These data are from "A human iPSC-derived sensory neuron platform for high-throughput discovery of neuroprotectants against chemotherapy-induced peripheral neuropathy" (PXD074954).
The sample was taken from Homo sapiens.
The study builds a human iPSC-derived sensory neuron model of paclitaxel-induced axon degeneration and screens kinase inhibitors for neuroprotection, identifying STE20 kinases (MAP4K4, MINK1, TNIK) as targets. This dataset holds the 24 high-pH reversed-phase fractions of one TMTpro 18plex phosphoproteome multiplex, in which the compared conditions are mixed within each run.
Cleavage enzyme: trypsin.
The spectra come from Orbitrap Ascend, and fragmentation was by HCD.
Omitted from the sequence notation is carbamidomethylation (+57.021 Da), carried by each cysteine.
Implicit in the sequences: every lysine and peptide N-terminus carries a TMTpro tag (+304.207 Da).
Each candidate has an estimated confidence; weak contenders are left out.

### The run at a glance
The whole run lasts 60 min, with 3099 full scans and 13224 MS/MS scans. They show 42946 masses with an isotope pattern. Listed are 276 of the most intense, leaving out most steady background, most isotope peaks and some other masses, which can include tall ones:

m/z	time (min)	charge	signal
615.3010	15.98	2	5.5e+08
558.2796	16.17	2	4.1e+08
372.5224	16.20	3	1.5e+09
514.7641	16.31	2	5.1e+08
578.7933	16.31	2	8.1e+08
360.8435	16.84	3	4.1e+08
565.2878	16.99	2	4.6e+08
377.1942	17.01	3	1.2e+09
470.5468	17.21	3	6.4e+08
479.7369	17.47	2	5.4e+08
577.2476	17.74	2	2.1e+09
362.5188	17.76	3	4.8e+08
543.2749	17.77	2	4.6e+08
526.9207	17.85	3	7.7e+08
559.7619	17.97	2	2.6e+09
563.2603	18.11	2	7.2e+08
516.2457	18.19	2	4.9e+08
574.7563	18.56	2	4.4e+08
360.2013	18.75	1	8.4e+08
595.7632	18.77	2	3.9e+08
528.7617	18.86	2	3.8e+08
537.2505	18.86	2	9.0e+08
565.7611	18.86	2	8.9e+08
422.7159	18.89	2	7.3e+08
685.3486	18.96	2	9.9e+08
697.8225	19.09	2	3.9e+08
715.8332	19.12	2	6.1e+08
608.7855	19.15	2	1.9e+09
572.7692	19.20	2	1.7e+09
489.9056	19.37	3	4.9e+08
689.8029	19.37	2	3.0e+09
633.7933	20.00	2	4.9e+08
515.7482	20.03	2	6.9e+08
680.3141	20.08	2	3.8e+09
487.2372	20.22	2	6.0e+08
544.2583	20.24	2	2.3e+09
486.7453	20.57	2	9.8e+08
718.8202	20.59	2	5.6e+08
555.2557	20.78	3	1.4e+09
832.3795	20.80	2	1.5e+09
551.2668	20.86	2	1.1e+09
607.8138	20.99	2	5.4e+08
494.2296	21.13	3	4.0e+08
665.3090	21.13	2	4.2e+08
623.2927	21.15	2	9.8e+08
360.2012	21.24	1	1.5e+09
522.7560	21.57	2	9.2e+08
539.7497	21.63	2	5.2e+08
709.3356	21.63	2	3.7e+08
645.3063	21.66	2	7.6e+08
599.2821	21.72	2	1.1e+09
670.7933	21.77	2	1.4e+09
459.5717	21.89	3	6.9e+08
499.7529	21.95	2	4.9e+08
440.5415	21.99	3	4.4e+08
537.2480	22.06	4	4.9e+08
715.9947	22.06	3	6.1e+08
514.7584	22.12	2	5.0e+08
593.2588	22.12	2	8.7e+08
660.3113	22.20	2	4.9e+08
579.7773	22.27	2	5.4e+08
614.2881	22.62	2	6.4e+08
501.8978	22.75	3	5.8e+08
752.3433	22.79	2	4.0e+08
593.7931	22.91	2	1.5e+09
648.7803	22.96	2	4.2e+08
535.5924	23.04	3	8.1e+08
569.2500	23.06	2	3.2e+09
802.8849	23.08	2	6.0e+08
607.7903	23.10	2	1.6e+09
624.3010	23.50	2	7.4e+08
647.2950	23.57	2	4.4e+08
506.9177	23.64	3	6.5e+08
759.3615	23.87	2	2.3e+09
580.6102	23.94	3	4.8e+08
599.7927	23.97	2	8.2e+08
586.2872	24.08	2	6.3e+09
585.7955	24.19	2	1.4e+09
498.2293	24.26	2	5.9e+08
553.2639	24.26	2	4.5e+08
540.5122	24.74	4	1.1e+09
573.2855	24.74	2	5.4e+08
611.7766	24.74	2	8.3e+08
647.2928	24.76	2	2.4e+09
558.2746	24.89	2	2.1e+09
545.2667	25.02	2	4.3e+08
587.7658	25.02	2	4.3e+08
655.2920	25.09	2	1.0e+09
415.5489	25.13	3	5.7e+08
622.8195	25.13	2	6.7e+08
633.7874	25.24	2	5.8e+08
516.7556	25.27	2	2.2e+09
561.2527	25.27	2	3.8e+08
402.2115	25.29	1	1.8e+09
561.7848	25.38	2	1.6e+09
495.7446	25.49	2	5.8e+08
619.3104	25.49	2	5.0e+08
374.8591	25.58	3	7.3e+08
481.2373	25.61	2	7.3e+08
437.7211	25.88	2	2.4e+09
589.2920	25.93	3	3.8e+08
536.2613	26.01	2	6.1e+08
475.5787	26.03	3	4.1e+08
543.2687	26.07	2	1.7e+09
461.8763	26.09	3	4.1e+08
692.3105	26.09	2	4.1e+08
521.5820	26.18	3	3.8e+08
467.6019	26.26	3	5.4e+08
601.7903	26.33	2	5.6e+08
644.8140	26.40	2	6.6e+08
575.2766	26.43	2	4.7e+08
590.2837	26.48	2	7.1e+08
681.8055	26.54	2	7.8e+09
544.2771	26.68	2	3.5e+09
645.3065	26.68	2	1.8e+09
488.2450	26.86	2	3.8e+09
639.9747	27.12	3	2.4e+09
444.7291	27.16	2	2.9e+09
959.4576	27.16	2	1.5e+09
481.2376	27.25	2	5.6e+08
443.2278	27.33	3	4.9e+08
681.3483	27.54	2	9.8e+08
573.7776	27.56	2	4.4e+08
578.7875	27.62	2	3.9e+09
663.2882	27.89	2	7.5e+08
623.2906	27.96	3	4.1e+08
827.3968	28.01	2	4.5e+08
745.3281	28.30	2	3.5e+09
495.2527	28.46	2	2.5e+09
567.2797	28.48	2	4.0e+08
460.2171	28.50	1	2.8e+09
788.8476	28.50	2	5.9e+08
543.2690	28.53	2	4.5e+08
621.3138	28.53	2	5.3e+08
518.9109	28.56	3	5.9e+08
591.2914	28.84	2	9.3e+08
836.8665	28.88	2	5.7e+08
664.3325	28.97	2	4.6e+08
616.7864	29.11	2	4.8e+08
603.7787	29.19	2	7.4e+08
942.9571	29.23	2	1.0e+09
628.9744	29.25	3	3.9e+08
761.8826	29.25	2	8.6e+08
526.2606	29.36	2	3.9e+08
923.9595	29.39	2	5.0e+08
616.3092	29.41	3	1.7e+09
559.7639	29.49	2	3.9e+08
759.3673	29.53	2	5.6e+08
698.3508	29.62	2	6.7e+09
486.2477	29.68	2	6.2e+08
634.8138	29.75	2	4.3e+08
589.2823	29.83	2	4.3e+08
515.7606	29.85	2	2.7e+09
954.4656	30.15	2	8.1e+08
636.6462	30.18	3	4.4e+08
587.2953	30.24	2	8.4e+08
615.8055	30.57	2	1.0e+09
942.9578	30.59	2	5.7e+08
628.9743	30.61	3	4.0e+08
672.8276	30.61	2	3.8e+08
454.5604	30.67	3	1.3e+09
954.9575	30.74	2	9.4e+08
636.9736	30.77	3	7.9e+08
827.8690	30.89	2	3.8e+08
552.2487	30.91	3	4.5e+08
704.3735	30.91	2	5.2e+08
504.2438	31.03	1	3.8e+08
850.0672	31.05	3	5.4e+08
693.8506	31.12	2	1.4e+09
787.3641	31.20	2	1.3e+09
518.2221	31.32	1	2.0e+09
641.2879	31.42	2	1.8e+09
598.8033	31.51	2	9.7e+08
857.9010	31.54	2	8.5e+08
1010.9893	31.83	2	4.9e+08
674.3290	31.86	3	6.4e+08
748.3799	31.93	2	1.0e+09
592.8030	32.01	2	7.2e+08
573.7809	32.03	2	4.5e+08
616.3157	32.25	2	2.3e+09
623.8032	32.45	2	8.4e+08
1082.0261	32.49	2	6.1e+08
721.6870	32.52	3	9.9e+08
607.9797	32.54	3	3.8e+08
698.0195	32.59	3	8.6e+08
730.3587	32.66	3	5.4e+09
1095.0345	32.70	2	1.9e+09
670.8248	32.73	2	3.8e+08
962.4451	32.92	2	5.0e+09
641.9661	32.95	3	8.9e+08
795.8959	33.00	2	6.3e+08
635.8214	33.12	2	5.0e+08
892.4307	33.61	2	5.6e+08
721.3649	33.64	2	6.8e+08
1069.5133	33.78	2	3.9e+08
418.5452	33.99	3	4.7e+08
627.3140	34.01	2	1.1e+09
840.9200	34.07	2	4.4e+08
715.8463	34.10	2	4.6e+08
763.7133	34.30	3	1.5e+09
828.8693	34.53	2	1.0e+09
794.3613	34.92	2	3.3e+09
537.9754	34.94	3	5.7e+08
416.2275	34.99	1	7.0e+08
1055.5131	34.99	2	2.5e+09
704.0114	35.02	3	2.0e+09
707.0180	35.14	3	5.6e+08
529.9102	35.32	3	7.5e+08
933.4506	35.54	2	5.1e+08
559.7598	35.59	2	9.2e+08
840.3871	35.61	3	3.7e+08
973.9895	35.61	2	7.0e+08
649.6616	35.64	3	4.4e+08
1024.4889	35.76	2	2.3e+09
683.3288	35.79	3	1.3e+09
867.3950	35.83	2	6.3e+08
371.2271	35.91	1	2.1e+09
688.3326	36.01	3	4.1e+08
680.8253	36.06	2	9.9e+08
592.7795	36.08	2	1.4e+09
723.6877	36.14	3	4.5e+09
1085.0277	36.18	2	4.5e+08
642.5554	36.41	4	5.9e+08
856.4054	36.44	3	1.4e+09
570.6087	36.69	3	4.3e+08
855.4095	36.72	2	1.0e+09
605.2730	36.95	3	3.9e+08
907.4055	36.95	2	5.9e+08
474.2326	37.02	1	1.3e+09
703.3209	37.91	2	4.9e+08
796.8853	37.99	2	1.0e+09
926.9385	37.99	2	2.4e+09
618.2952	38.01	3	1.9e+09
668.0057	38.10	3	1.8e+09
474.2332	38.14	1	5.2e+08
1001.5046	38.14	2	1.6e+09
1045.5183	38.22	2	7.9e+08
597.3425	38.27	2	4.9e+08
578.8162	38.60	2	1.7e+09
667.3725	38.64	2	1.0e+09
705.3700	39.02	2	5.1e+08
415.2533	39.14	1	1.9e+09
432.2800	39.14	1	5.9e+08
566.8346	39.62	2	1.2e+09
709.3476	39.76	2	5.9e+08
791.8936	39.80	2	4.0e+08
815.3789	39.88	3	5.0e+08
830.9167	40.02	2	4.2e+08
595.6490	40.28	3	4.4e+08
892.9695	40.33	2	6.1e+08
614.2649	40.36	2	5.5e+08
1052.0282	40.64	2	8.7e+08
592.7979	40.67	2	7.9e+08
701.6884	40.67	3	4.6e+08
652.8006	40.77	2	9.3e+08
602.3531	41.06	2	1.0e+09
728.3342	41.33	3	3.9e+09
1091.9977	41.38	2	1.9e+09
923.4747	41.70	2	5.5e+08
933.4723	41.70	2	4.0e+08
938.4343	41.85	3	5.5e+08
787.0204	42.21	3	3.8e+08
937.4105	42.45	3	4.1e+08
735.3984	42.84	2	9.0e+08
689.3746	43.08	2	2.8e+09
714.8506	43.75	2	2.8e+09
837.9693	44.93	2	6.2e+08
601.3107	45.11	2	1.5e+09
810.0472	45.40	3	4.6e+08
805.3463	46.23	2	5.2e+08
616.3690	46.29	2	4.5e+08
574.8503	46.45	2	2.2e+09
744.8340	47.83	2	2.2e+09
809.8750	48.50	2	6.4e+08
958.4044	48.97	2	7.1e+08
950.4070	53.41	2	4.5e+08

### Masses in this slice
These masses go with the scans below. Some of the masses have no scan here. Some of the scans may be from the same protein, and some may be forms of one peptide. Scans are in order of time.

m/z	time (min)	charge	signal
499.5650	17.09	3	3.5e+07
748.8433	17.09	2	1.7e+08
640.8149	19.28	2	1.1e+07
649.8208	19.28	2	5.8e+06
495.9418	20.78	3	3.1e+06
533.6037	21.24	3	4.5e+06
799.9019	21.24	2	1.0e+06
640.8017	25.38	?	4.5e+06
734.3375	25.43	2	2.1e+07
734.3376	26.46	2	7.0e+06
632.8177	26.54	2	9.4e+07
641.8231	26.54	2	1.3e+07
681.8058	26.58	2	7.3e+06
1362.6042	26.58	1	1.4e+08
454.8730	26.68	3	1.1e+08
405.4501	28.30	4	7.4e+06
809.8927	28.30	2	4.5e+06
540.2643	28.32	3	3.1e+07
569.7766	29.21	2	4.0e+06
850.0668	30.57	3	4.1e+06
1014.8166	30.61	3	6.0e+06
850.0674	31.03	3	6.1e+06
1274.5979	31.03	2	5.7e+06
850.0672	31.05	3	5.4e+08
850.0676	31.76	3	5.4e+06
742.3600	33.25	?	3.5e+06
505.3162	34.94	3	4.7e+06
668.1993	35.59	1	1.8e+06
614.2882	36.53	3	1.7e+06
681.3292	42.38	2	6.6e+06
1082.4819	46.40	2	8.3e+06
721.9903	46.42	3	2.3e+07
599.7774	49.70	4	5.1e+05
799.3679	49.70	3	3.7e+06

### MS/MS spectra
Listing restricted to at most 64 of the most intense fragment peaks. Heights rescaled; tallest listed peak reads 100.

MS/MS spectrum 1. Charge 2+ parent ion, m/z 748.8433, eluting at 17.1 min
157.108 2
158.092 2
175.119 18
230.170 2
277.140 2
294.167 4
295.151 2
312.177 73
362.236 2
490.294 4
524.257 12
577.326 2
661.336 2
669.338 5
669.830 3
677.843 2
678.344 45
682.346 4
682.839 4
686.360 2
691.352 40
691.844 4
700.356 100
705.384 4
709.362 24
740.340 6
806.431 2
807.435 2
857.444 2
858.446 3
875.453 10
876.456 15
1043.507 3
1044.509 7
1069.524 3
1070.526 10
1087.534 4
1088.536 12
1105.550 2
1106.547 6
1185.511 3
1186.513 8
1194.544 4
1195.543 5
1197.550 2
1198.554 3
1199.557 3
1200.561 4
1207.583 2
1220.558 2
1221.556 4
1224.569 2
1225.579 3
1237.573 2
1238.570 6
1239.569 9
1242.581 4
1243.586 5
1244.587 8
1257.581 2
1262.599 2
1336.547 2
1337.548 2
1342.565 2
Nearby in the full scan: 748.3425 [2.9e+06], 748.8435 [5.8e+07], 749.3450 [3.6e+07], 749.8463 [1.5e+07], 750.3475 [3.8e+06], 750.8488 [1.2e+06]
Peak identities: 175.12 y1 +R; 312.18 y2 +H; 524.26 y4 +PD; 362.24 b1 +G; 490.29 b2 +Q; 577.33 b3 +S; 705.38 b4 +Q; 806.43 b5 +T; 1185.51 b8 +S(+79.97)PD; 157.11 y1-H2O; 158.09 y1-NH3; 294.17 y2-H2O; 295.15 y2-NH3; 875.45 b6-H3PO4; 1087.53 b8-H3PO4
Sequence: GQSQTS(+79.97)PDHR
Confidence in the match: 0.98
Other candidates: none

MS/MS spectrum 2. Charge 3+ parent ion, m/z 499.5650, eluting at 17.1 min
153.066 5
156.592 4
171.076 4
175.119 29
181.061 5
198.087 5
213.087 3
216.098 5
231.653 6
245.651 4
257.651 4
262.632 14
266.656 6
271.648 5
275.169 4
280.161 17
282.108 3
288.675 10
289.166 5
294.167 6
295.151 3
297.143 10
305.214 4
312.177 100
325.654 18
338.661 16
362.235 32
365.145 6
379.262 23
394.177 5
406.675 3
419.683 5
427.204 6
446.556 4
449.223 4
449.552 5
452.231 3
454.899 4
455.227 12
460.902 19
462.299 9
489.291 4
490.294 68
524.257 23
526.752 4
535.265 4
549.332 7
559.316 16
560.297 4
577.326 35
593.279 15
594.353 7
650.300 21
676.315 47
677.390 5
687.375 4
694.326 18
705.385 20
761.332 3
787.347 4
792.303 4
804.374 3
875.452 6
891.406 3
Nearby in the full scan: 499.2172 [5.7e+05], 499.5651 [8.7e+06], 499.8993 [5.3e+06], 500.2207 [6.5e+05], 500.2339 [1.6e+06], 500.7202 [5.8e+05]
Same neutral mass as scan 1, in a different charge state and at about the same time. The peaks in common include scan 1's b1, b2, b3, b4, y1, y2 and y4.
Peak identities: 175.12 y1 +R; 312.18 y2 +H; 156.59 y2 2+; 427.20 y3 +D; 524.26 y4 +P; 262.63 y4 2+; 792.30 y6 +TS(+79.97); 362.24 b1 +G; 490.29 b2 +Q; 577.33 b3 +S; 705.39 b4 +Q; 294.17 y2-H2O; 295.15 y2-NH3; 593.28 y5-H3PO4; 297.14 y5-H3PO4 2+; 694.33 y6-H3PO4; 559.32 b3-H2O; 560.30 b3-NH3; 687.38 b4-H2O; 875.45 b6-H3PO4; 462.30 a2; 549.33 a3; 677.39 a4; 198.09 int. QS-H2O; 213.09 int. PD; 216.10 int. QS; 305.21 intact tag
Sequence: GQSQTS(+79.97)PDHR
Confidence in the match: 0.99
Other candidates: none

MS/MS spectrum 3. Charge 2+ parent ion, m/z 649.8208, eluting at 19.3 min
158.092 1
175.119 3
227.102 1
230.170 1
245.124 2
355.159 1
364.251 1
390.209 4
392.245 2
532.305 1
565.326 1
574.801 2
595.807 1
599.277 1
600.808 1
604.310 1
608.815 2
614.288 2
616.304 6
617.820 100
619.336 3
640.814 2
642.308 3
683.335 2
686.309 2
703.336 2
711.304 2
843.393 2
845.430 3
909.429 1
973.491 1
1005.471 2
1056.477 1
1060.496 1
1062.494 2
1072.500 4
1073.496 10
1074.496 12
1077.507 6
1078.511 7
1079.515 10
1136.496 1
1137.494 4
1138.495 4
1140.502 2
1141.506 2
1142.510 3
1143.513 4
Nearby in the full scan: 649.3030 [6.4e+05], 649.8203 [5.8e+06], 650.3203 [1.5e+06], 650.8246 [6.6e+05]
Peak identities: 175.12 y1 +R; 390.21 y3 +QS; 616.30 y5 +PE; 703.34 y6 +S; 392.25 b1 +S; 683.34 b4 +GM(+15.99)S; 909.43 b6 +PE; 158.09 y1-NH3; 245.12 y2-NH3; 599.28 y5-NH3; 686.31 y6-NH3; 843.39 y8-CH4SO; 532.31 b3-CH4SO; 619.34 b4-CH4SO; 845.43 b6-CH4SO; 973.49 b7-CH4SO; 364.25 a1; 617.82 precursor-CH4SO 2+; 640.81 precursor-H2O 2+
Sequence: SGM(+15.99)SPEQSR
Confidence in the match: 0.90
Other candidates: none

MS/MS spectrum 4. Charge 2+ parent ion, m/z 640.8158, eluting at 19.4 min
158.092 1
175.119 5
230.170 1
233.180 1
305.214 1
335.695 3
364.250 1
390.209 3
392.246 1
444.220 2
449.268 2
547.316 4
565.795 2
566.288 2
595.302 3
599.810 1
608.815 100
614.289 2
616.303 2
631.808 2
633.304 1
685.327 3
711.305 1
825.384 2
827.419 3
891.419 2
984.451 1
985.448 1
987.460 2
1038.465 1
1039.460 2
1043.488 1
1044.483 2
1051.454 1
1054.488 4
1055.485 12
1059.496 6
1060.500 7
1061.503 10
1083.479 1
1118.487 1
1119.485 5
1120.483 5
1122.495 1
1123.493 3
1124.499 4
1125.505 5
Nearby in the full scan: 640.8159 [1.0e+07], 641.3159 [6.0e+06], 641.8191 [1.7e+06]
Peak identities: 175.12 y1 +R; 390.21 y3 +QS; 616.30 y5 +PE; 685.33 y6 +S(-18.01); 392.25 b1 +S; 449.27 b2 +G; 891.42 b6; 158.09 y1-NH3; 825.38 y8-CH4SO; 827.42 b6-CH4SO; 364.25 a1; 608.82 precursor-CH4SO 2+; 631.81 precursor-H2O 2+; 305.21 intact tag
Sequence: SGM(+15.99)S(-18.01)PEQSR
Confidence in the match: 0.40
Other candidates: none

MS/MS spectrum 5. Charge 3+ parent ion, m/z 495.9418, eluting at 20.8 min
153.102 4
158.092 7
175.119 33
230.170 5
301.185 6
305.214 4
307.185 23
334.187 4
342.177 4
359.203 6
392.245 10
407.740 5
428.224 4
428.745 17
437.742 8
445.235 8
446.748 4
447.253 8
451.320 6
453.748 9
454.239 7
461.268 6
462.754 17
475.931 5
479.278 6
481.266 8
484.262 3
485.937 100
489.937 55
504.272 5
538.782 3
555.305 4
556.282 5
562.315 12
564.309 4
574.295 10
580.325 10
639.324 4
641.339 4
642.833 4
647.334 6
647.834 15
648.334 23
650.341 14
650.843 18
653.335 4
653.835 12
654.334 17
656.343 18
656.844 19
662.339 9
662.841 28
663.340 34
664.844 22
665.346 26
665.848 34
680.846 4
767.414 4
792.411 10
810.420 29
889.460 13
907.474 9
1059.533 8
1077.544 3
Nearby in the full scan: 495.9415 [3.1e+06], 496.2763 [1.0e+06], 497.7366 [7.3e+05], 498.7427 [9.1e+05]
Peak identities: 175.12 y1 +R; 359.20 y3 +PS; 428.22 y4 +S(-18.01); 556.28 y5 +Q; 453.75 y8 2+ +PPR; 504.27 y9 2+ +T; 392.25 b1 +S; 479.28 b2 +S; 580.33 b3 +T; 564.31 b8 2+; 158.09 y1-NH3; 342.18 y3-NH3; 792.41 y7-NH3; 889.46 y8-NH3; 445.24 y8-NH3 2+; 1077.54 y10-NH3; 538.78 y10-H2O 2+; 461.27 b2-H2O; 562.32 b3-H2O; 555.31 b8-H2O 2+; 647.83 b10-NH3 2+; 489.94 precursor-H2O 3+; 305.21 intact tag; 648.33 b10-NH3 2+ M+1
Sequence: SSTPPRQS(-18.01)PSR
Confidence in the match: 0.75
Other candidates: none

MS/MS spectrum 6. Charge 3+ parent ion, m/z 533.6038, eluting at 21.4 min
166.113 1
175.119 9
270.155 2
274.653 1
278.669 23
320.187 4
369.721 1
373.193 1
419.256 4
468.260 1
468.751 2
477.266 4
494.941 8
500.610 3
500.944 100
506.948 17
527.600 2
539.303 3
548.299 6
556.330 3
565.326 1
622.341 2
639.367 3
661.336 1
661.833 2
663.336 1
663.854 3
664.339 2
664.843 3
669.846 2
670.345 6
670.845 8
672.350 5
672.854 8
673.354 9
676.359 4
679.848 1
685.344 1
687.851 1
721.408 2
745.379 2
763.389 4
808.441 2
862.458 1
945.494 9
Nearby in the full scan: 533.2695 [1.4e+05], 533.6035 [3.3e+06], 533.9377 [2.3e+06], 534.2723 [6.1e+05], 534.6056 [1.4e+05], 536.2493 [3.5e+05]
Peak identities: 175.12 y1 +R; 166.11 y2 2+ +R; 556.33 y4 +PQ; 278.67 y4 2+; 419.26 b1 +N; 548.30 b2 +E; 676.36 b3 +Q; 763.39 b4 +S; 862.46 b5 +V; 539.30 y4-NH3; 270.16 y4-NH3 2+; 639.37 y5-H3PO4; 320.19 y5-H3PO4 2+; 369.72 y6-H3PO4 2+; 477.27 y8-H3PO4 2+; 745.38 b4-H2O; 945.49 b6-H3PO4; 663.85 b9-H3PO4 2+; 500.94 precursor-H3PO4 3+; 527.60 precursor-H2O 3+
Sequence: NEQSVT(+79.97)PQRR
Confidence in the match: 0.99
Other candidates: none

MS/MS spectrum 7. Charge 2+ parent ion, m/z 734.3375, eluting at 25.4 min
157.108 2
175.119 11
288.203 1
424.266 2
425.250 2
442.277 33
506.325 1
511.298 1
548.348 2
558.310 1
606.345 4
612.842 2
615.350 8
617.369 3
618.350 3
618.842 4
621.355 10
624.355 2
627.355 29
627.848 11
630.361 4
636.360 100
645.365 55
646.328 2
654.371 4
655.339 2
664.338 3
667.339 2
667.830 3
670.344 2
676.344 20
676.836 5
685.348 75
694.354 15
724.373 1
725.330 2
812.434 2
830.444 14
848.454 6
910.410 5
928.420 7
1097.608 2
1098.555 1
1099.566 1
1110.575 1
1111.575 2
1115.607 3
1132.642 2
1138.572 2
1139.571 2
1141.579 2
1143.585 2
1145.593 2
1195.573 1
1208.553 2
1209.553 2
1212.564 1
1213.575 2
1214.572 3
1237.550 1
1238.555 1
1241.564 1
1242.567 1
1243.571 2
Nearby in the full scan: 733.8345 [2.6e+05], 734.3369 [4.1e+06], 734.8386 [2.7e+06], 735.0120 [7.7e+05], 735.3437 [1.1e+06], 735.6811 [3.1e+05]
Peak identities: 175.12 y1 +R; 288.20 y2 +L; 442.28 y4 +PG; 548.35 b2 +SR; 157.11 y1-H2O; 424.27 y4-H2O; 425.25 y4-NH3; 511.30 y5-H3PO4; 617.37 b3-H2O; 618.35 b3-NH3; 928.42 b6-H3PO4; 1195.57 b9-H3PO4; 685.35 precursor-H3PO4 2+; 725.33 precursor-H2O 2+
Sequence: SRSGS(+79.97)S(+79.97)PGLR
Confidence in the match: 0.50
Other candidates: SRS(+79.97)GSS(+79.97)PGLR, probability 0.40; S(+79.97)RSGSS(+79.97)PGLR, probability 0.05
The fragments leave the site open.

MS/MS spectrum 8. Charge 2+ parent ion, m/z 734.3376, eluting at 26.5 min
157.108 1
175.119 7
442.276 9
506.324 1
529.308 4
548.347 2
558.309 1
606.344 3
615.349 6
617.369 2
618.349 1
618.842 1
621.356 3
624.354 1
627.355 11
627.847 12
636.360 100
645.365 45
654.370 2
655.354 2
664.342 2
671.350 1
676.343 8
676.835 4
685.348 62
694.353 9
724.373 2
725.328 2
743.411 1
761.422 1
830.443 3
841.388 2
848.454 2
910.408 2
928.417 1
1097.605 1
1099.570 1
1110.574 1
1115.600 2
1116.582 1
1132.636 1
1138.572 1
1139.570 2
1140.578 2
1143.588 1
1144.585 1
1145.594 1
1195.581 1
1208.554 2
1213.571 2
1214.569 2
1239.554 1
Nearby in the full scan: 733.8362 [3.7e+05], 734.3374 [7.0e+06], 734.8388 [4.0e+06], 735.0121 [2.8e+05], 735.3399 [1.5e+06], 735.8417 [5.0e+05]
Peak identities: 175.12 y1 +R; 442.28 y4 +PGL; 529.31 y5 +S; 548.35 b2 +SR; 157.11 y1-H2O; 655.35 y7-H3PO4; 617.37 b3-H3PO4; 841.39 b5-H3PO4; 928.42 b6-H3PO4; 1195.58 b9-H3PO4; 685.35 precursor-H3PO4 2+; 725.33 precursor-H2O 2+
Sequence: SRS(+79.97)GS(+79.97)SPGLR
Confidence in the match: 0.45
Other candidates: SRS(+79.97)GSS(+79.97)PGLR, probability 0.40; S(+79.97)RSGS(+79.97)SPGLR, probability 0.05
The fragments leave the site open.

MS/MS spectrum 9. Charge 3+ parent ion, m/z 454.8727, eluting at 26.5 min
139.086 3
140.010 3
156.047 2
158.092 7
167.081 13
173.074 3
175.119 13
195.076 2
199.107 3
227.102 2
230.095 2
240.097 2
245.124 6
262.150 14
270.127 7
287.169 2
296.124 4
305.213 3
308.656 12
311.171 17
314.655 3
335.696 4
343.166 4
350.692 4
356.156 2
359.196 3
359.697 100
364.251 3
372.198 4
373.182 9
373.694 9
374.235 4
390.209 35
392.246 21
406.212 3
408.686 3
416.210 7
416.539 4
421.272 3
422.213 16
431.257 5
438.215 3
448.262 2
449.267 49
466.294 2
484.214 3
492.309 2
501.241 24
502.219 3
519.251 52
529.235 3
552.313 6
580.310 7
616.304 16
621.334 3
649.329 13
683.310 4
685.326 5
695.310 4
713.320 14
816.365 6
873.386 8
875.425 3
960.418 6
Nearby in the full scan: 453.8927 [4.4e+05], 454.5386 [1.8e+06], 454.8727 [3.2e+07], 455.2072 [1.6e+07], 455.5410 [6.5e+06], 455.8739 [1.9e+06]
Relative to scan 3, this peptide measures about 63.97 Da heavier. Recurring here: scan 3's b1, y1, y3 and y5.
Peak identities: 175.12 y1 +R; 262.15 y2 +S; 390.21 y3 +Q; 519.25 y4 +E; 616.30 y5 +P; 308.66 y5 2+; 392.25 b1 +S; 449.27 b2 +G; 580.31 b3 +M; 158.09 y1-NH3; 245.12 y2-NH3; 372.20 y3-H2O; 373.18 y3-NH3; 501.24 y4-H2O; 685.33 y6-H3PO4; 343.17 y6-H3PO4 2+; 816.37 y7-H3PO4; 408.69 y7-H3PO4 2+; 873.39 y8-H3PO4; 431.26 b2-H2O; 649.33 b4-H3PO4; 875.43 b6-H3PO4; 364.25 a1; 421.27 a2; 552.31 a3; 422.21 precursor-H3PO4 3+; 199.11 int. PE-CO; 227.10 int. PE; 305.21 intact tag
Sequence: SGMS(+79.97)PEQSR
Confidence in the match: 0.99
Other candidates: none

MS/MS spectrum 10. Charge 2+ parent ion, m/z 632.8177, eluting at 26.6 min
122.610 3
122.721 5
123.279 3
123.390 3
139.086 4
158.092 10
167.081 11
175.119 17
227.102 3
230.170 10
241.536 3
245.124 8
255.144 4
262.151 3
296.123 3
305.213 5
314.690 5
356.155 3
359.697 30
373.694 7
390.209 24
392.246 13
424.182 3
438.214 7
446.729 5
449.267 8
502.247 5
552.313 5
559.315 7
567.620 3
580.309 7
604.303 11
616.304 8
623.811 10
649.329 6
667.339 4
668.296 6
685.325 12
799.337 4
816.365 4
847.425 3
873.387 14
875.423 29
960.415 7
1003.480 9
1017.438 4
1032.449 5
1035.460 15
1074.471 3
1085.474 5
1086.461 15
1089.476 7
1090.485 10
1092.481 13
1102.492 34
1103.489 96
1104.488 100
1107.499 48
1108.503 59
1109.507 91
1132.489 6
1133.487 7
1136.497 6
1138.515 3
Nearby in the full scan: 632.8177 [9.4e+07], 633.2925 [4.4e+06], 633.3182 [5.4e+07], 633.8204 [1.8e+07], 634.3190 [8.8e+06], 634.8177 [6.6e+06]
Against scan 3, this peptide measures about 34.01 Da lighter. Recurring here: scan 3's b1, y1, y3 and y5. Moved by the same mass: scan 3's b4 to 649.33, b6 to 875.42.
Peak identities: 175.12 y1 +R; 262.15 y2 +S; 390.21 y3 +Q; 616.30 y5 +PE; 685.33 y6 +S(-18.01); 816.37 y7 +M; 873.39 y8 +G; 392.25 b1 +S; 449.27 b2 +G; 580.31 b3 +M; 649.33 b4 +S(-18.01); 875.42 b6 +PE; 1003.48 b7 +Q; 158.09 y1-NH3; 245.12 y2-NH3; 668.30 y6-NH3; 799.34 y7-NH3; 552.31 a3; 847.43 a6; 623.81 precursor-H2O 2+; 296.12 int. S(-18.01)PE; 424.18 int. S(-18.01)PEQ; 305.21 intact tag
Sequence: SGMS(-18.01)PEQSR
Confidence in the match: 0.85
Other candidates: none

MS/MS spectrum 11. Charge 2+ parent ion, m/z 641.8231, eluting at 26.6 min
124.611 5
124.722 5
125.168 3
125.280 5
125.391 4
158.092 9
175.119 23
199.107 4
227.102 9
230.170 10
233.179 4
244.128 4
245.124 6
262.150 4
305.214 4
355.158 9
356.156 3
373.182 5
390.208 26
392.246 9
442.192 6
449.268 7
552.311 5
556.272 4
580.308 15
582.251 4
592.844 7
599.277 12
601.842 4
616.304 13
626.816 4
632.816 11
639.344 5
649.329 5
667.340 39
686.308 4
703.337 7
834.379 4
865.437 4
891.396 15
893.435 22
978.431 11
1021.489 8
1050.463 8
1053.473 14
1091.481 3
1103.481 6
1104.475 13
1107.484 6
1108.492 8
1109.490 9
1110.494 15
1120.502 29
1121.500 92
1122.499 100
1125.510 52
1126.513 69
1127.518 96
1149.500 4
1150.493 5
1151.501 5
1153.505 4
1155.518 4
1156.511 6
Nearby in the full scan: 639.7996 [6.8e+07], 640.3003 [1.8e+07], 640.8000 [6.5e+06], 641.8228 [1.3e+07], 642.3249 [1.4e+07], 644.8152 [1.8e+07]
Relative to scan 3, the neutral mass is about 16.00 Da lighter. The peaks in common include scan 3's b1, y1, y3, y5 and y6. Moved by the same mass: that scan's b4 to 667.34, b6 to 893.44.
Peak identities: 175.12 y1 +R; 262.15 y2 +S; 390.21 y3 +Q; 616.30 y5 +PE; 703.34 y6 +S; 834.38 y7 +M; 891.40 y8 +G; 392.25 b1 +S; 449.27 b2 +G; 580.31 b3 +M; 667.34 b4 +S; 893.44 b6 +PE; 1021.49 b7 +Q; 158.09 y1-NH3; 245.12 y2-NH3; 373.18 y3-NH3; 599.28 y5-NH3; 686.31 y6-NH3; 649.33 b4-H2O; 552.31 a3; 639.34 a4; 865.44 a6; 632.82 precursor-H2O 2+; 355.16 int. PEQ; 442.19 int. SPEQ; 305.21 intact tag
Sequence: SGMSPEQSR
Confidence in the match: 0.99
Other candidates: none

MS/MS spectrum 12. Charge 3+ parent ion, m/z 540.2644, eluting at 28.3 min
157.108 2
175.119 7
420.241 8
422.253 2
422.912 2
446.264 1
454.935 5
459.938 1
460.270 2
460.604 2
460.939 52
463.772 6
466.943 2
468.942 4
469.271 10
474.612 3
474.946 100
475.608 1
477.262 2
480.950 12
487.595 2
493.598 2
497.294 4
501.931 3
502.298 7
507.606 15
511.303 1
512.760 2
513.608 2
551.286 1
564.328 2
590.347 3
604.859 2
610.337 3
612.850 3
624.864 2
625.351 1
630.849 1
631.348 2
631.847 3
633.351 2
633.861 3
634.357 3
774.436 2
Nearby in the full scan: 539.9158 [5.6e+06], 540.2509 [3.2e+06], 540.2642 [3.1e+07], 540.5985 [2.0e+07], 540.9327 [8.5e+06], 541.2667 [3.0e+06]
Peak identities: 175.12 y1 +R; 420.24 b1 +D; 477.26 b2 +G; 590.35 b3 +L; 422.25 b5 2+ +PR; 512.76 b6 2+ +T(+79.97); 157.11 y1-H2O; 497.29 y4-H3PO4; 551.29 y9-H3PO4 2+; 463.77 b6-H3PO4 2+; 507.61 precursor-H3PO4 3+
Sequence: DGLPRT(+79.97)PS(+79.97)RR
Confidence in the match: 0.99
Other candidates: none

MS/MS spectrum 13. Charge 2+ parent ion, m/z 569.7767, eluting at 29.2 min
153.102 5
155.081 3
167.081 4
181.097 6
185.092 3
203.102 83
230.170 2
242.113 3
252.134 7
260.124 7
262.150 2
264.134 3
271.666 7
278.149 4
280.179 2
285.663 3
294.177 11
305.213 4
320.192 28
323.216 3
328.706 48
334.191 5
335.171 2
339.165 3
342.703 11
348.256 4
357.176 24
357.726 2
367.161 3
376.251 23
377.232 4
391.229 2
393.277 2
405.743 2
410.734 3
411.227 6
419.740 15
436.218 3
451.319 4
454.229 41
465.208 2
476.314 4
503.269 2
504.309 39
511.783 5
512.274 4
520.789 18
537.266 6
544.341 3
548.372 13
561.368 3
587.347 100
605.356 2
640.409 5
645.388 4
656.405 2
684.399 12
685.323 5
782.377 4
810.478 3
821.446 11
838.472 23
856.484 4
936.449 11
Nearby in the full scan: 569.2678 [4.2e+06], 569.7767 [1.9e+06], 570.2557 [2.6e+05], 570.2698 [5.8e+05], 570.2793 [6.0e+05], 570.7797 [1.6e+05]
Peak identities: 203.10 y2 +PS; 260.12 y3 +G; 357.18 y4 +P; 454.23 y5 +P; 376.25 b1 +A; 504.31 b2 +Q; 685.32 b3 +T(+79.97); 782.38 b4 +P; 936.45 b6 +PG; 185.09 y2-H2O; 242.11 y3-H2O; 339.17 y4-H2O; 436.22 y5-H2O; 537.27 y6-H3PO4; 587.35 b3-H3PO4; 684.40 b4-H3PO4; 838.47 b6-H3PO4; 348.26 a1; 476.31 a2; 520.79 precursor-H3PO4 2+; 155.08 int. PG; 252.13 int. PPG; 305.21 intact tag
Sequence: AQT(+79.97)PPGPS
Confidence in the match: 0.99
Other candidates: none

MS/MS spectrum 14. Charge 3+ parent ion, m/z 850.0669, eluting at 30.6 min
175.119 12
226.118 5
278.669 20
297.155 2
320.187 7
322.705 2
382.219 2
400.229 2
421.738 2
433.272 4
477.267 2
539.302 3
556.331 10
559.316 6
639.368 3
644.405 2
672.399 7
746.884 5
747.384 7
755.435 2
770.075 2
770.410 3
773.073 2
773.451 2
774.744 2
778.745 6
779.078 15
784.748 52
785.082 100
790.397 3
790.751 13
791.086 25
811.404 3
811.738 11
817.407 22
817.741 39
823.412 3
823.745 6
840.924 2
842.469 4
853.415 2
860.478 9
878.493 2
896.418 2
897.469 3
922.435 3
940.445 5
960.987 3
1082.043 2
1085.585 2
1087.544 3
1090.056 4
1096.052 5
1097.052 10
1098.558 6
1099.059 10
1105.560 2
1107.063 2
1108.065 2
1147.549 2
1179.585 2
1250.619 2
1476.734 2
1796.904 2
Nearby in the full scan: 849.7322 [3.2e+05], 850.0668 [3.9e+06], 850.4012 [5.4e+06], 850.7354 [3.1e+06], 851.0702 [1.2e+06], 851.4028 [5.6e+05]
Compared with scan 6, the neutral mass is about 949.39 Da heavier. Shared peaks include that scan's y1, y4 and y4 2+.
Peak identities: 175.12 y1 +R; 556.33 y4 +PQR; 278.67 y4 2+; 433.27 b1 +Q; 539.30 y4-NH3; 639.37 y5-H3PO4; 320.19 y5-H3PO4 2+; 477.27 y8-H3PO4 2+; 746.88 y13-H3PO4 2+; 790.40 y14-H3PO4 2+; 840.92 y15-H3PO4 2+; 897.47 y16-H3PO4 2+; 559.32 b3-H3PO4; 672.40 b4-H3PO4; 773.45 b5-H3PO4; 853.42 b5-H2O; 860.48 b6-H3PO4; 940.45 b6-H2O; 1085.59 b8-H3PO4; 817.41 precursor-H3PO4 3+; 297.16 int. PQA; 382.22 int. PQR; 747.38 y13-H3PO4 2+ M+1; 817.74 precursor-H3PO4 3+ M+1
Sequence: QGS(+79.97)ITSPQANEQSVT(+79.97)PQRR
Confidence in the match: 0.98
Other candidates: none

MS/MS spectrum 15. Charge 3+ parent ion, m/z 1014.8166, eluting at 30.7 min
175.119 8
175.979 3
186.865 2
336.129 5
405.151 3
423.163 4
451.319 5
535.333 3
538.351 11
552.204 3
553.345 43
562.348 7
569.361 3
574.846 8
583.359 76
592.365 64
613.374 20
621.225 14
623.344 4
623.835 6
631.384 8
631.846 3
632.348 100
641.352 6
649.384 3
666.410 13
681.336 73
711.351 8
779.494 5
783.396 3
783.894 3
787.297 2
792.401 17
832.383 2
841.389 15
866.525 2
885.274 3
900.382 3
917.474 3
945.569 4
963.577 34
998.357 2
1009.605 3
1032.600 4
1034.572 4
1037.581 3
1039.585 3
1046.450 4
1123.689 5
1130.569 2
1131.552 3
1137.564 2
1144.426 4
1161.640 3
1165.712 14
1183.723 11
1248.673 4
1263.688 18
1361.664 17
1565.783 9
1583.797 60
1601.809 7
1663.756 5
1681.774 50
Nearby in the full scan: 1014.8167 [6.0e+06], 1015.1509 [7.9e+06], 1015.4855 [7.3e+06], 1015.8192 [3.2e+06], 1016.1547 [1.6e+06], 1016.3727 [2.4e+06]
Peak identities: 451.32 y1 +K; 538.35 y2 +S; 666.41 y3 +Q; 779.49 y4 +L; 866.53 y5 +S; 963.58 y6 +P; 1130.57 y7 +S(+79.97); 649.38 y3-NH3; 945.57 y6-H2O; 1032.60 y7-H3PO4; 1161.64 y8-H3PO4; 1248.67 y9-H3PO4; 1681.77 y12-NH3; 841.39 y12-NH3 2+
Sequence: S(+79.97)DTSSPEVRQSHSES(+79.97)PSLQSK at M+1
Confidence in the match: 0.45
Other candidates: SDTSS(+79.97)PEVRQSHSES(+79.97)PSLQSK at M+1, probability 0.20; SDTS(+79.97)SPEVRQSHSES(+79.97)PSLQSK at M+1, probability 0.10; SDT(+79.97)SSPEVRQSHSES(+79.97)PSLQSK at M+1, probability 0.10
The fragments leave the site open.

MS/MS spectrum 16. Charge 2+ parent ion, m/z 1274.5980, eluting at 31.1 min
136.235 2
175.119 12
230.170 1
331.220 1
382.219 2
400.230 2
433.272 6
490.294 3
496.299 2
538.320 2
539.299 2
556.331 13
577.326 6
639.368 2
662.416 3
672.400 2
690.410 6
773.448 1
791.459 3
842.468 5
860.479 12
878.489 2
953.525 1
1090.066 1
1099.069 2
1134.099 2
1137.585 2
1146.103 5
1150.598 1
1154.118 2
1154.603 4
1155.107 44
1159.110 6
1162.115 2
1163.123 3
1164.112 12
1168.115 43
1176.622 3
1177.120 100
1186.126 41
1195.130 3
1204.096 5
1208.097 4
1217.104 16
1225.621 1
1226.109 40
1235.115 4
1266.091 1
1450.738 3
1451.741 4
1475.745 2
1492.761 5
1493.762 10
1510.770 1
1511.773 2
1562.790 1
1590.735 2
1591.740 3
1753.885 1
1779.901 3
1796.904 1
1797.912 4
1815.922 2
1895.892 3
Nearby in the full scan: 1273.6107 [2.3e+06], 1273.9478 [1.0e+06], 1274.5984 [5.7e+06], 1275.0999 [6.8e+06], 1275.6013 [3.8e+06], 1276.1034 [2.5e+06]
The same neutral mass as scan 14, in a different charge state and at about the same time. A modification may sit on another residue here, which would move the fragments between the two sites. Recurring here: that scan's b1, y1 and y4.
Peak identities: 175.12 y1 +R; 331.22 y2 +R; 556.33 y4 +PQ; 1590.74 y13; 433.27 b1 +Q; 490.29 b2 +G; 577.33 b3 +S; 690.41 b4 +I; 791.46 b5 +T; 538.32 y4-H2O; 539.30 y4-NH3; 639.37 y5-H3PO4; 953.53 y8-H3PO4; 1492.76 y13-H3PO4; 672.40 b4-H2O; 773.45 b5-H2O; 860.48 b6-H3PO4; 662.42 a4; 1266.09 precursor-NH3 2+
Sequence: QGSITS(+79.97)PQANEQSVT(+79.97)PQRR
Confidence in the match: 0.95
Other candidates: none

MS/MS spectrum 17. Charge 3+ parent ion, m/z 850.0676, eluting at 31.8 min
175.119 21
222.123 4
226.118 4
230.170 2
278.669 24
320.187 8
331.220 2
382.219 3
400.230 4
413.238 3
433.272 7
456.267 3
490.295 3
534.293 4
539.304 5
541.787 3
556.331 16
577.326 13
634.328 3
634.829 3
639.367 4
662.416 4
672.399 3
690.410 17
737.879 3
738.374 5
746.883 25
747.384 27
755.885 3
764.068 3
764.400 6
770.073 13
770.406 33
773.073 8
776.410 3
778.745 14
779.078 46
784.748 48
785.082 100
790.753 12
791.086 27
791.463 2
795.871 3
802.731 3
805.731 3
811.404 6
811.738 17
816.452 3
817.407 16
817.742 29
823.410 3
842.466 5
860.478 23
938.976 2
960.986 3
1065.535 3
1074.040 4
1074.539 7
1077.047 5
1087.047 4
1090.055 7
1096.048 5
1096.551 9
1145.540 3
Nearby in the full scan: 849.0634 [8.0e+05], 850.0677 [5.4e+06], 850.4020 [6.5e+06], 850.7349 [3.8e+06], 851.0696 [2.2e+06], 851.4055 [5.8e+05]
The same neutral mass as scan 16, in a different charge state. Recurring here: that scan's b1, b2, b3, b4, b5, y1, y2 and y4.
Peak identities: 175.12 y1 +R; 331.22 y2 +R; 556.33 y4 +PQ; 278.67 y4 2+; 795.87 y13 2+; 433.27 b1 +Q; 490.30 b2 +G; 577.33 b3 +S; 690.41 b4 +I; 791.46 b5 +T; 539.30 y4-NH3; 639.37 y5-H3PO4; 320.19 y5-H3PO4 2+; 413.24 y7-H3PO4 2+; 541.79 y9-H3PO4 2+; 634.33 y11-H3PO4 2+; 746.88 y13-H3PO4 2+; 672.40 b4-H2O; 860.48 b6-H3PO4; 662.42 a4; 817.41 precursor-H3PO4 3+; 382.22 int. PQR; 634.83 y11-H3PO4 2+ M+1; 747.38 y13-H3PO4 2+ M+1; 817.74 precursor-H3PO4 3+ M+1
Sequence: QGSITS(+79.97)PQANEQSVT(+79.97)PQRR
Confidence in the match: 0.98
Other candidates: none

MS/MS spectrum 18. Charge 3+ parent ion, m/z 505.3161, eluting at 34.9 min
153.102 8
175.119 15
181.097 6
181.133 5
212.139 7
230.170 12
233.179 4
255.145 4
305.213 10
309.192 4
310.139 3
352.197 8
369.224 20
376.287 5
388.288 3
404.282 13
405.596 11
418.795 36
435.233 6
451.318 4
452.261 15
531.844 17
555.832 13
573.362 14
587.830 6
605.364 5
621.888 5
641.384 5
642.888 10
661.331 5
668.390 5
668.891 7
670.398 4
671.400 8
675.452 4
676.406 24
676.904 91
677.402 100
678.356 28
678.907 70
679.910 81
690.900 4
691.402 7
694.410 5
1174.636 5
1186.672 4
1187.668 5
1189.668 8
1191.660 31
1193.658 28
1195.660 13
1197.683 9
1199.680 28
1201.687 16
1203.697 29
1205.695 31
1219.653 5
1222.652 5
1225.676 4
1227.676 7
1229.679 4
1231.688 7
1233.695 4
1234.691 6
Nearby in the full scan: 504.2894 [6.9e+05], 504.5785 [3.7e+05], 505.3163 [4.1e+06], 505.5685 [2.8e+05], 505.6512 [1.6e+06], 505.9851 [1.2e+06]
Peak identities: 175.12 y1 +R; 369.22 y3 +PP; 452.26 y4 +T(-18.01); 678.36 y6 +PE; 555.83 y7 2+ +K; 404.28 b1 +V; 418.80 b2 2+ +K; 531.84 b4 2+ +PE; 573.36 b5 2+ +T(-18.01); 621.89 b6 2+ +P; 255.15 y2-NH3; 352.20 y3-NH3; 435.23 y4-NH3; 661.33 y6-NH3; 376.29 a1; 310.14 int. PET(-18.01); 305.21 intact tag
Sequence: VKPET(-18.01)PPR
Confidence in the match: 0.90
Other candidates: none

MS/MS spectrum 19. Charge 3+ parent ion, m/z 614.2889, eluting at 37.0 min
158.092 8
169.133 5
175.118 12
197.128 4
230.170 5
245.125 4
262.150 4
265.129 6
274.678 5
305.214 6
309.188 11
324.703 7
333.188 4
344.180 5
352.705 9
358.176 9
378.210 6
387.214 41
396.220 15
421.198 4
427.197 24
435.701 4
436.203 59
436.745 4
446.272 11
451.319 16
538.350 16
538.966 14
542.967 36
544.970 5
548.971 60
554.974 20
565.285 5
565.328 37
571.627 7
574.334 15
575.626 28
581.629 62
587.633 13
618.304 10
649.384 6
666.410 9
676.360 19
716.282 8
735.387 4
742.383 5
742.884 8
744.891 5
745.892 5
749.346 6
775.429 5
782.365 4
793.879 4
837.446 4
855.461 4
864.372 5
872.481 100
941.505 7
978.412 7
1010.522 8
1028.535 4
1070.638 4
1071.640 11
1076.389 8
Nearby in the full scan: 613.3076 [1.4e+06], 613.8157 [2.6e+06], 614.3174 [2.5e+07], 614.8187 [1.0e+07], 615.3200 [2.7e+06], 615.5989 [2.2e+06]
Peak identities: 175.12 y1 +R; 262.15 y2 +S; 333.19 y3 +A; 446.27 y4 +L; 676.36 y6 +TE; 775.43 y7 +V; 872.48 y8 +P; 436.75 y8 2+; 274.68 b2 2+ +SR; 358.18 b3 2+ +S(+79.97); 158.09 y1-NH3; 245.13 y2-NH3; 855.46 y8-NH3; 941.51 y9-H3PO4; 1028.54 y10-H3PO4; 309.19 b3-H3PO4 2+; 352.71 b4-H3PO4 2+; 436.20 b5-H3PO4 2+; 581.63 precursor-H3PO4 3+; 344.18 int. TEL; 305.21 intact tag
Sequence: SRS(+79.97)SS(+79.97)PVTELASR
Confidence in the match: 0.70
Other candidates: S(+79.97)RSSS(+79.97)PVTELASR, probability 0.25
The fragments leave the site open.

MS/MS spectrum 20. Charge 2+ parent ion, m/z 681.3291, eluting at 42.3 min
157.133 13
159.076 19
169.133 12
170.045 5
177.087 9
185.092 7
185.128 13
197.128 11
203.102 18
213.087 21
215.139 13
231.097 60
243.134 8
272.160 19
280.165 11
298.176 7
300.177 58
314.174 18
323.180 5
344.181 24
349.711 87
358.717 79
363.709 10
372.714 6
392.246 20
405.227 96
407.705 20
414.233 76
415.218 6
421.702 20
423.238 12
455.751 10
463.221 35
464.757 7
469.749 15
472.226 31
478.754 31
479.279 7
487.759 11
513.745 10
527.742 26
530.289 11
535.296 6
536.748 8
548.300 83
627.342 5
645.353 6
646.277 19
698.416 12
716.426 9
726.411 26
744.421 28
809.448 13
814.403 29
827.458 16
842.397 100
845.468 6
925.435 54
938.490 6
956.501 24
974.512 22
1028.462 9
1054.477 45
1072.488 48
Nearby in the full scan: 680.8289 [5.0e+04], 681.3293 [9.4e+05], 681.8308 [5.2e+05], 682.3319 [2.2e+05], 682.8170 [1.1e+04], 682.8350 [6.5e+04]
Peak identities: 177.09 y2 +AS; 392.25 b1 +S; 479.28 b2 +S; 646.28 b3 +S(+79.97); 842.40 b5 +PV; 1072.49 b7 +TE; 159.08 y2-H2O; 272.16 y3-H2O; 548.30 b3-H3PO4; 645.35 b4-H3PO4; 744.42 b5-H3PO4; 845.47 b6-H3PO4; 925.44 b6-H2O; 974.51 b7-H3PO4; 1054.48 b7-H2O; 814.40 a5; 280.17 int. PVT-H2O; 298.18 int. PVT; 344.18 int. TEL; 415.22 int. TELA
Sequence: SSS(+79.97)PVTELAS
Confidence in the match: 0.98
Other candidates: none

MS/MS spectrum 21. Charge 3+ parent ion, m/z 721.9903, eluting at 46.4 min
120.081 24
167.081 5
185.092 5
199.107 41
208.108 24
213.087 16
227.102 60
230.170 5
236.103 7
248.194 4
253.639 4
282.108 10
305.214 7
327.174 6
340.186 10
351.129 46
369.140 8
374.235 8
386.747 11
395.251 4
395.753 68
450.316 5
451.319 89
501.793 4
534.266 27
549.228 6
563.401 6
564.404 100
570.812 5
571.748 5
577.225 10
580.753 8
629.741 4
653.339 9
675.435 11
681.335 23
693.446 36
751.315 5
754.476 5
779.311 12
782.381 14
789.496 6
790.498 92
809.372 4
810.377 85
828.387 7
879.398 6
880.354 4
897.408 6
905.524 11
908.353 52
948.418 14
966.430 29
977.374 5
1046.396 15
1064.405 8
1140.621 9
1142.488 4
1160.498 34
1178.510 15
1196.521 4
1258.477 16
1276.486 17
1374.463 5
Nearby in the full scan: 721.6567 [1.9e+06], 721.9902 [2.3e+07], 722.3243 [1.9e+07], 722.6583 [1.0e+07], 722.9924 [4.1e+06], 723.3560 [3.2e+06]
Peak identities: 451.32 y1 +K; 564.40 y2 +L; 693.45 y3 +E; 790.50 y4 +P; 395.75 y4 2+; 905.52 y5 +D; 501.79 y6 2+ +P; 779.31 b3 +S(+79.97)CF; 908.35 b4 +E; 1374.46 b8; 675.44 y3-H2O; 386.75 y4-H2O 2+; 534.27 b2-H3PO4; 681.34 b3-H3PO4; 810.38 b4-H3PO4; 897.41 b5-H3PO4; 977.37 b5-H2O; 1064.41 b6-H3PO4; 1276.49 b8-H3PO4; 751.32 a3; 880.35 a4; 185.09 int. PD-CO; 199.11 int. PE-CO; 213.09 int. PD; 227.10 int. PE; 340.19 int. PEL; 120.08 Imm-F; 305.21 intact tag
Sequence: S(+79.97)CFESS(+79.97)PDPELK
Confidence in the match: 0.95
Other candidates: none

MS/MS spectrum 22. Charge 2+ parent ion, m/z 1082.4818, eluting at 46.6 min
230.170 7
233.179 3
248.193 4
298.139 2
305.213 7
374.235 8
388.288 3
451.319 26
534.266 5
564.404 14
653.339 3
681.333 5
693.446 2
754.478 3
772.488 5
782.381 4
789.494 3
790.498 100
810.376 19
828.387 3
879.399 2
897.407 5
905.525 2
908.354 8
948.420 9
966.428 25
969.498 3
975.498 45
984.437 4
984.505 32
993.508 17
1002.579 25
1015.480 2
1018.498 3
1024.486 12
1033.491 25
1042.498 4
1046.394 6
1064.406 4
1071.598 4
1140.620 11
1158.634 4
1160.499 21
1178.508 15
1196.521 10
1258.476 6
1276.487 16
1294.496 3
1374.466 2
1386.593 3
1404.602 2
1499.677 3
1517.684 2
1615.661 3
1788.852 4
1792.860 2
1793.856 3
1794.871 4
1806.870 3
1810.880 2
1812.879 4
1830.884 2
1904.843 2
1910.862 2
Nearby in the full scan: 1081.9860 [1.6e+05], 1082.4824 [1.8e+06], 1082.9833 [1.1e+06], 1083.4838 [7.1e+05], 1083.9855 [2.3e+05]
Same neutral mass as scan 21, in a different charge state and at about the same time. Recurring here: that scan's b4, b8, y1, y2, y3, y4 and y5.
Peak identities: 451.32 y1 +K; 564.40 y2 +L; 693.45 y3 +E; 790.50 y4 +P; 905.53 y5 +D; 1002.58 y6 +P; 908.35 b4; 1374.47 b8; 772.49 y4-H2O; 1071.60 y7-H3PO4; 1158.63 y8-H3PO4; 534.27 b2-H3PO4; 681.33 b3-H3PO4; 810.38 b4-H3PO4; 897.41 b5-H3PO4; 1064.41 b6-H3PO4; 1276.49 b8-H3PO4; 1615.66 b11-H3PO4; 1033.49 precursor-H3PO4 2+; 305.21 intact tag
Sequence: S(+79.97)CFESS(+79.97)PDPELK
Confidence in the match: 0.99
Other candidates: none

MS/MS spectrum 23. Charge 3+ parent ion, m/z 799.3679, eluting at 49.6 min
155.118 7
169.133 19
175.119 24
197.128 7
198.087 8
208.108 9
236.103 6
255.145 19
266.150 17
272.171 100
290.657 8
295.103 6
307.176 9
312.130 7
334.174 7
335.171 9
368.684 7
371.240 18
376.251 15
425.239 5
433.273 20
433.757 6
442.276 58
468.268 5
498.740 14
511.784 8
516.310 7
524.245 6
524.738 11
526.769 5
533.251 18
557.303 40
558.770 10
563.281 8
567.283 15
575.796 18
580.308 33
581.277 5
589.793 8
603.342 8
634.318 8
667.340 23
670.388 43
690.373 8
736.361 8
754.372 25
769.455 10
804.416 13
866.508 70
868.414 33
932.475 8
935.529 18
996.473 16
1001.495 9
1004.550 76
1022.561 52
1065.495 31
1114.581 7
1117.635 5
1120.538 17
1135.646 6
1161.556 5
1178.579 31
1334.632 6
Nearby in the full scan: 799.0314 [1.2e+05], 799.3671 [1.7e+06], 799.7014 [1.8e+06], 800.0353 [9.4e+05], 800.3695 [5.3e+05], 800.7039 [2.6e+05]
Peak identities: 175.12 y1 +R; 272.17 y2 +P; 371.24 y3 +V; 442.28 y4 +A; 557.30 y5 +D; 670.39 y6 +L; 769.46 y7 +V; 866.51 y8 +P; 433.76 y8 2+; 1120.54 y10 +SS(+79.97); 376.25 b1 +A; 433.27 b2 +G; 580.31 b3 +M(+15.99); 667.34 b4 +S; 754.37 b5 +S; 868.41 b6 +N; 996.47 b7 +Q; 255.15 y2-NH3; 935.53 y9-H3PO4; 468.27 y9-H3PO4 2+; 1022.56 y10-H3PO4; 511.78 y10-H3PO4 2+; 1135.65 y11-H3PO4; 516.31 b3-CH4SO; 603.34 b4-CH4SO; 690.37 b5-CH4SO; 736.36 b5-H2O; 804.42 b6-CH4SO; 932.48 b7-CH4SO; 1065.50 b8-H3PO4; 1178.58 b9-H3PO4; 169.13 int. PV-CO; 197.13 int. PV; 425.24 int. PVLD
Sequence: AGM(+15.99)SSNQS(+79.97)ISS(+79.97)PVLDAVPR
Confidence in the match: 0.99
Other candidates: none

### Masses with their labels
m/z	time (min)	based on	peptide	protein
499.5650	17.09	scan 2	GQSQTS(+79.97)PDHR	SRRM2
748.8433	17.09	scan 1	GQSQTS(+79.97)PDHR	SRRM2
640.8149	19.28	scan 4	SGM(+15.99)S(-18.01)PEQSR (only a guess)	SRRM2, if the peptide is right
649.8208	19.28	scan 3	SGM(+15.99)SPEQSR	SRRM2
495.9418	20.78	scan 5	SSTPPRQS(-18.01)PSR (uncertain)	SRRM2, if the peptide is right
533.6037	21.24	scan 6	NEQSVT(+79.97)PQRR	SRRM2
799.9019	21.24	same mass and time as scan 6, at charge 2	NEQSVT(+79.97)PQRR	SRRM2
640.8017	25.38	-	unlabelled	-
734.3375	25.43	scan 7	SRSGS(+79.97)S(+79.97)PGLR (site uncertain)	SRRM2
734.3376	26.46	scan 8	SRS(+79.97)GS(+79.97)SPGLR (site uncertain)	SRRM2
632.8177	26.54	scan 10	SGMS(-18.01)PEQSR	SRRM2
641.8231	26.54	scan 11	SGMSPEQSR	SRRM2
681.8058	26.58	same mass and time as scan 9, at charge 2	SGMS(+79.97)PEQSR	SRRM2
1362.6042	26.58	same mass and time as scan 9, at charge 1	SGMS(+79.97)PEQSR	SRRM2
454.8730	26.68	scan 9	SGMS(+79.97)PEQSR	SRRM2
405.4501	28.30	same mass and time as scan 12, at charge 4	DGLPRT(+79.97)PS(+79.97)RR	SRRM2
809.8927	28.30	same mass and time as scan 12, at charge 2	DGLPRT(+79.97)PS(+79.97)RR	SRRM2
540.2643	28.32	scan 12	DGLPRT(+79.97)PS(+79.97)RR	SRRM2
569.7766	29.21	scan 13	AQT(+79.97)PPGPS	SRRM2
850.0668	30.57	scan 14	QGS(+79.97)ITSPQANEQSVT(+79.97)PQRR	SRRM2
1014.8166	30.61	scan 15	S(+79.97)DTSSPEVRQSHSES(+79.97)PSLQSK at M+1 (site uncertain)	SRRM2
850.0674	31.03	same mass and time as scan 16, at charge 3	QGSITS(+79.97)PQANEQSVT(+79.97)PQRR	SRRM2
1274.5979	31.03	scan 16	QGSITS(+79.97)PQANEQSVT(+79.97)PQRR	SRRM2
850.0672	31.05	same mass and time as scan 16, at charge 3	QGSITS(+79.97)PQANEQSVT(+79.97)PQRR	SRRM2
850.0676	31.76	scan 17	QGSITS(+79.97)PQANEQSVT(+79.97)PQRR	SRRM2
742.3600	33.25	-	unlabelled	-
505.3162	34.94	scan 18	VKPET(-18.01)PPR	SRRM2
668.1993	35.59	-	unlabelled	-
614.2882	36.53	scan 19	SRS(+79.97)SS(+79.97)PVTELASR (site uncertain)	SRRM2
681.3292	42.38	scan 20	SSS(+79.97)PVTELAS	SRRM2
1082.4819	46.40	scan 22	S(+79.97)CFESS(+79.97)PDPELK	SRRM2
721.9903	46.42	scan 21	S(+79.97)CFESS(+79.97)PDPELK	SRRM2
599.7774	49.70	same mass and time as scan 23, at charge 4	AGM(+15.99)SSNQS(+79.97)ISS(+79.97)PVLDAVPR	SRRM2
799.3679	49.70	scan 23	AGM(+15.99)SSNQS(+79.97)ISS(+79.97)PVLDAVPR	SRRM2

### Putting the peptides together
- Scans 1, 2, 3, 6, 7, 8, 9, 10, 11, 12, 13, 14, 15, 16, 17, 18, 19, 20, 21, 22 and 23: 13 peptides of Serine/arginine repetitive matrix protein 2 (SRRM2, Q9UQ35). These scans cover residues 852-882, 979-986, 1001-1008, 1059-1089, 1099-1111, 1129-1137, 1394-1412 and 1429-1448 of its 2752 residues. Scans 4 and 5 may belong here too.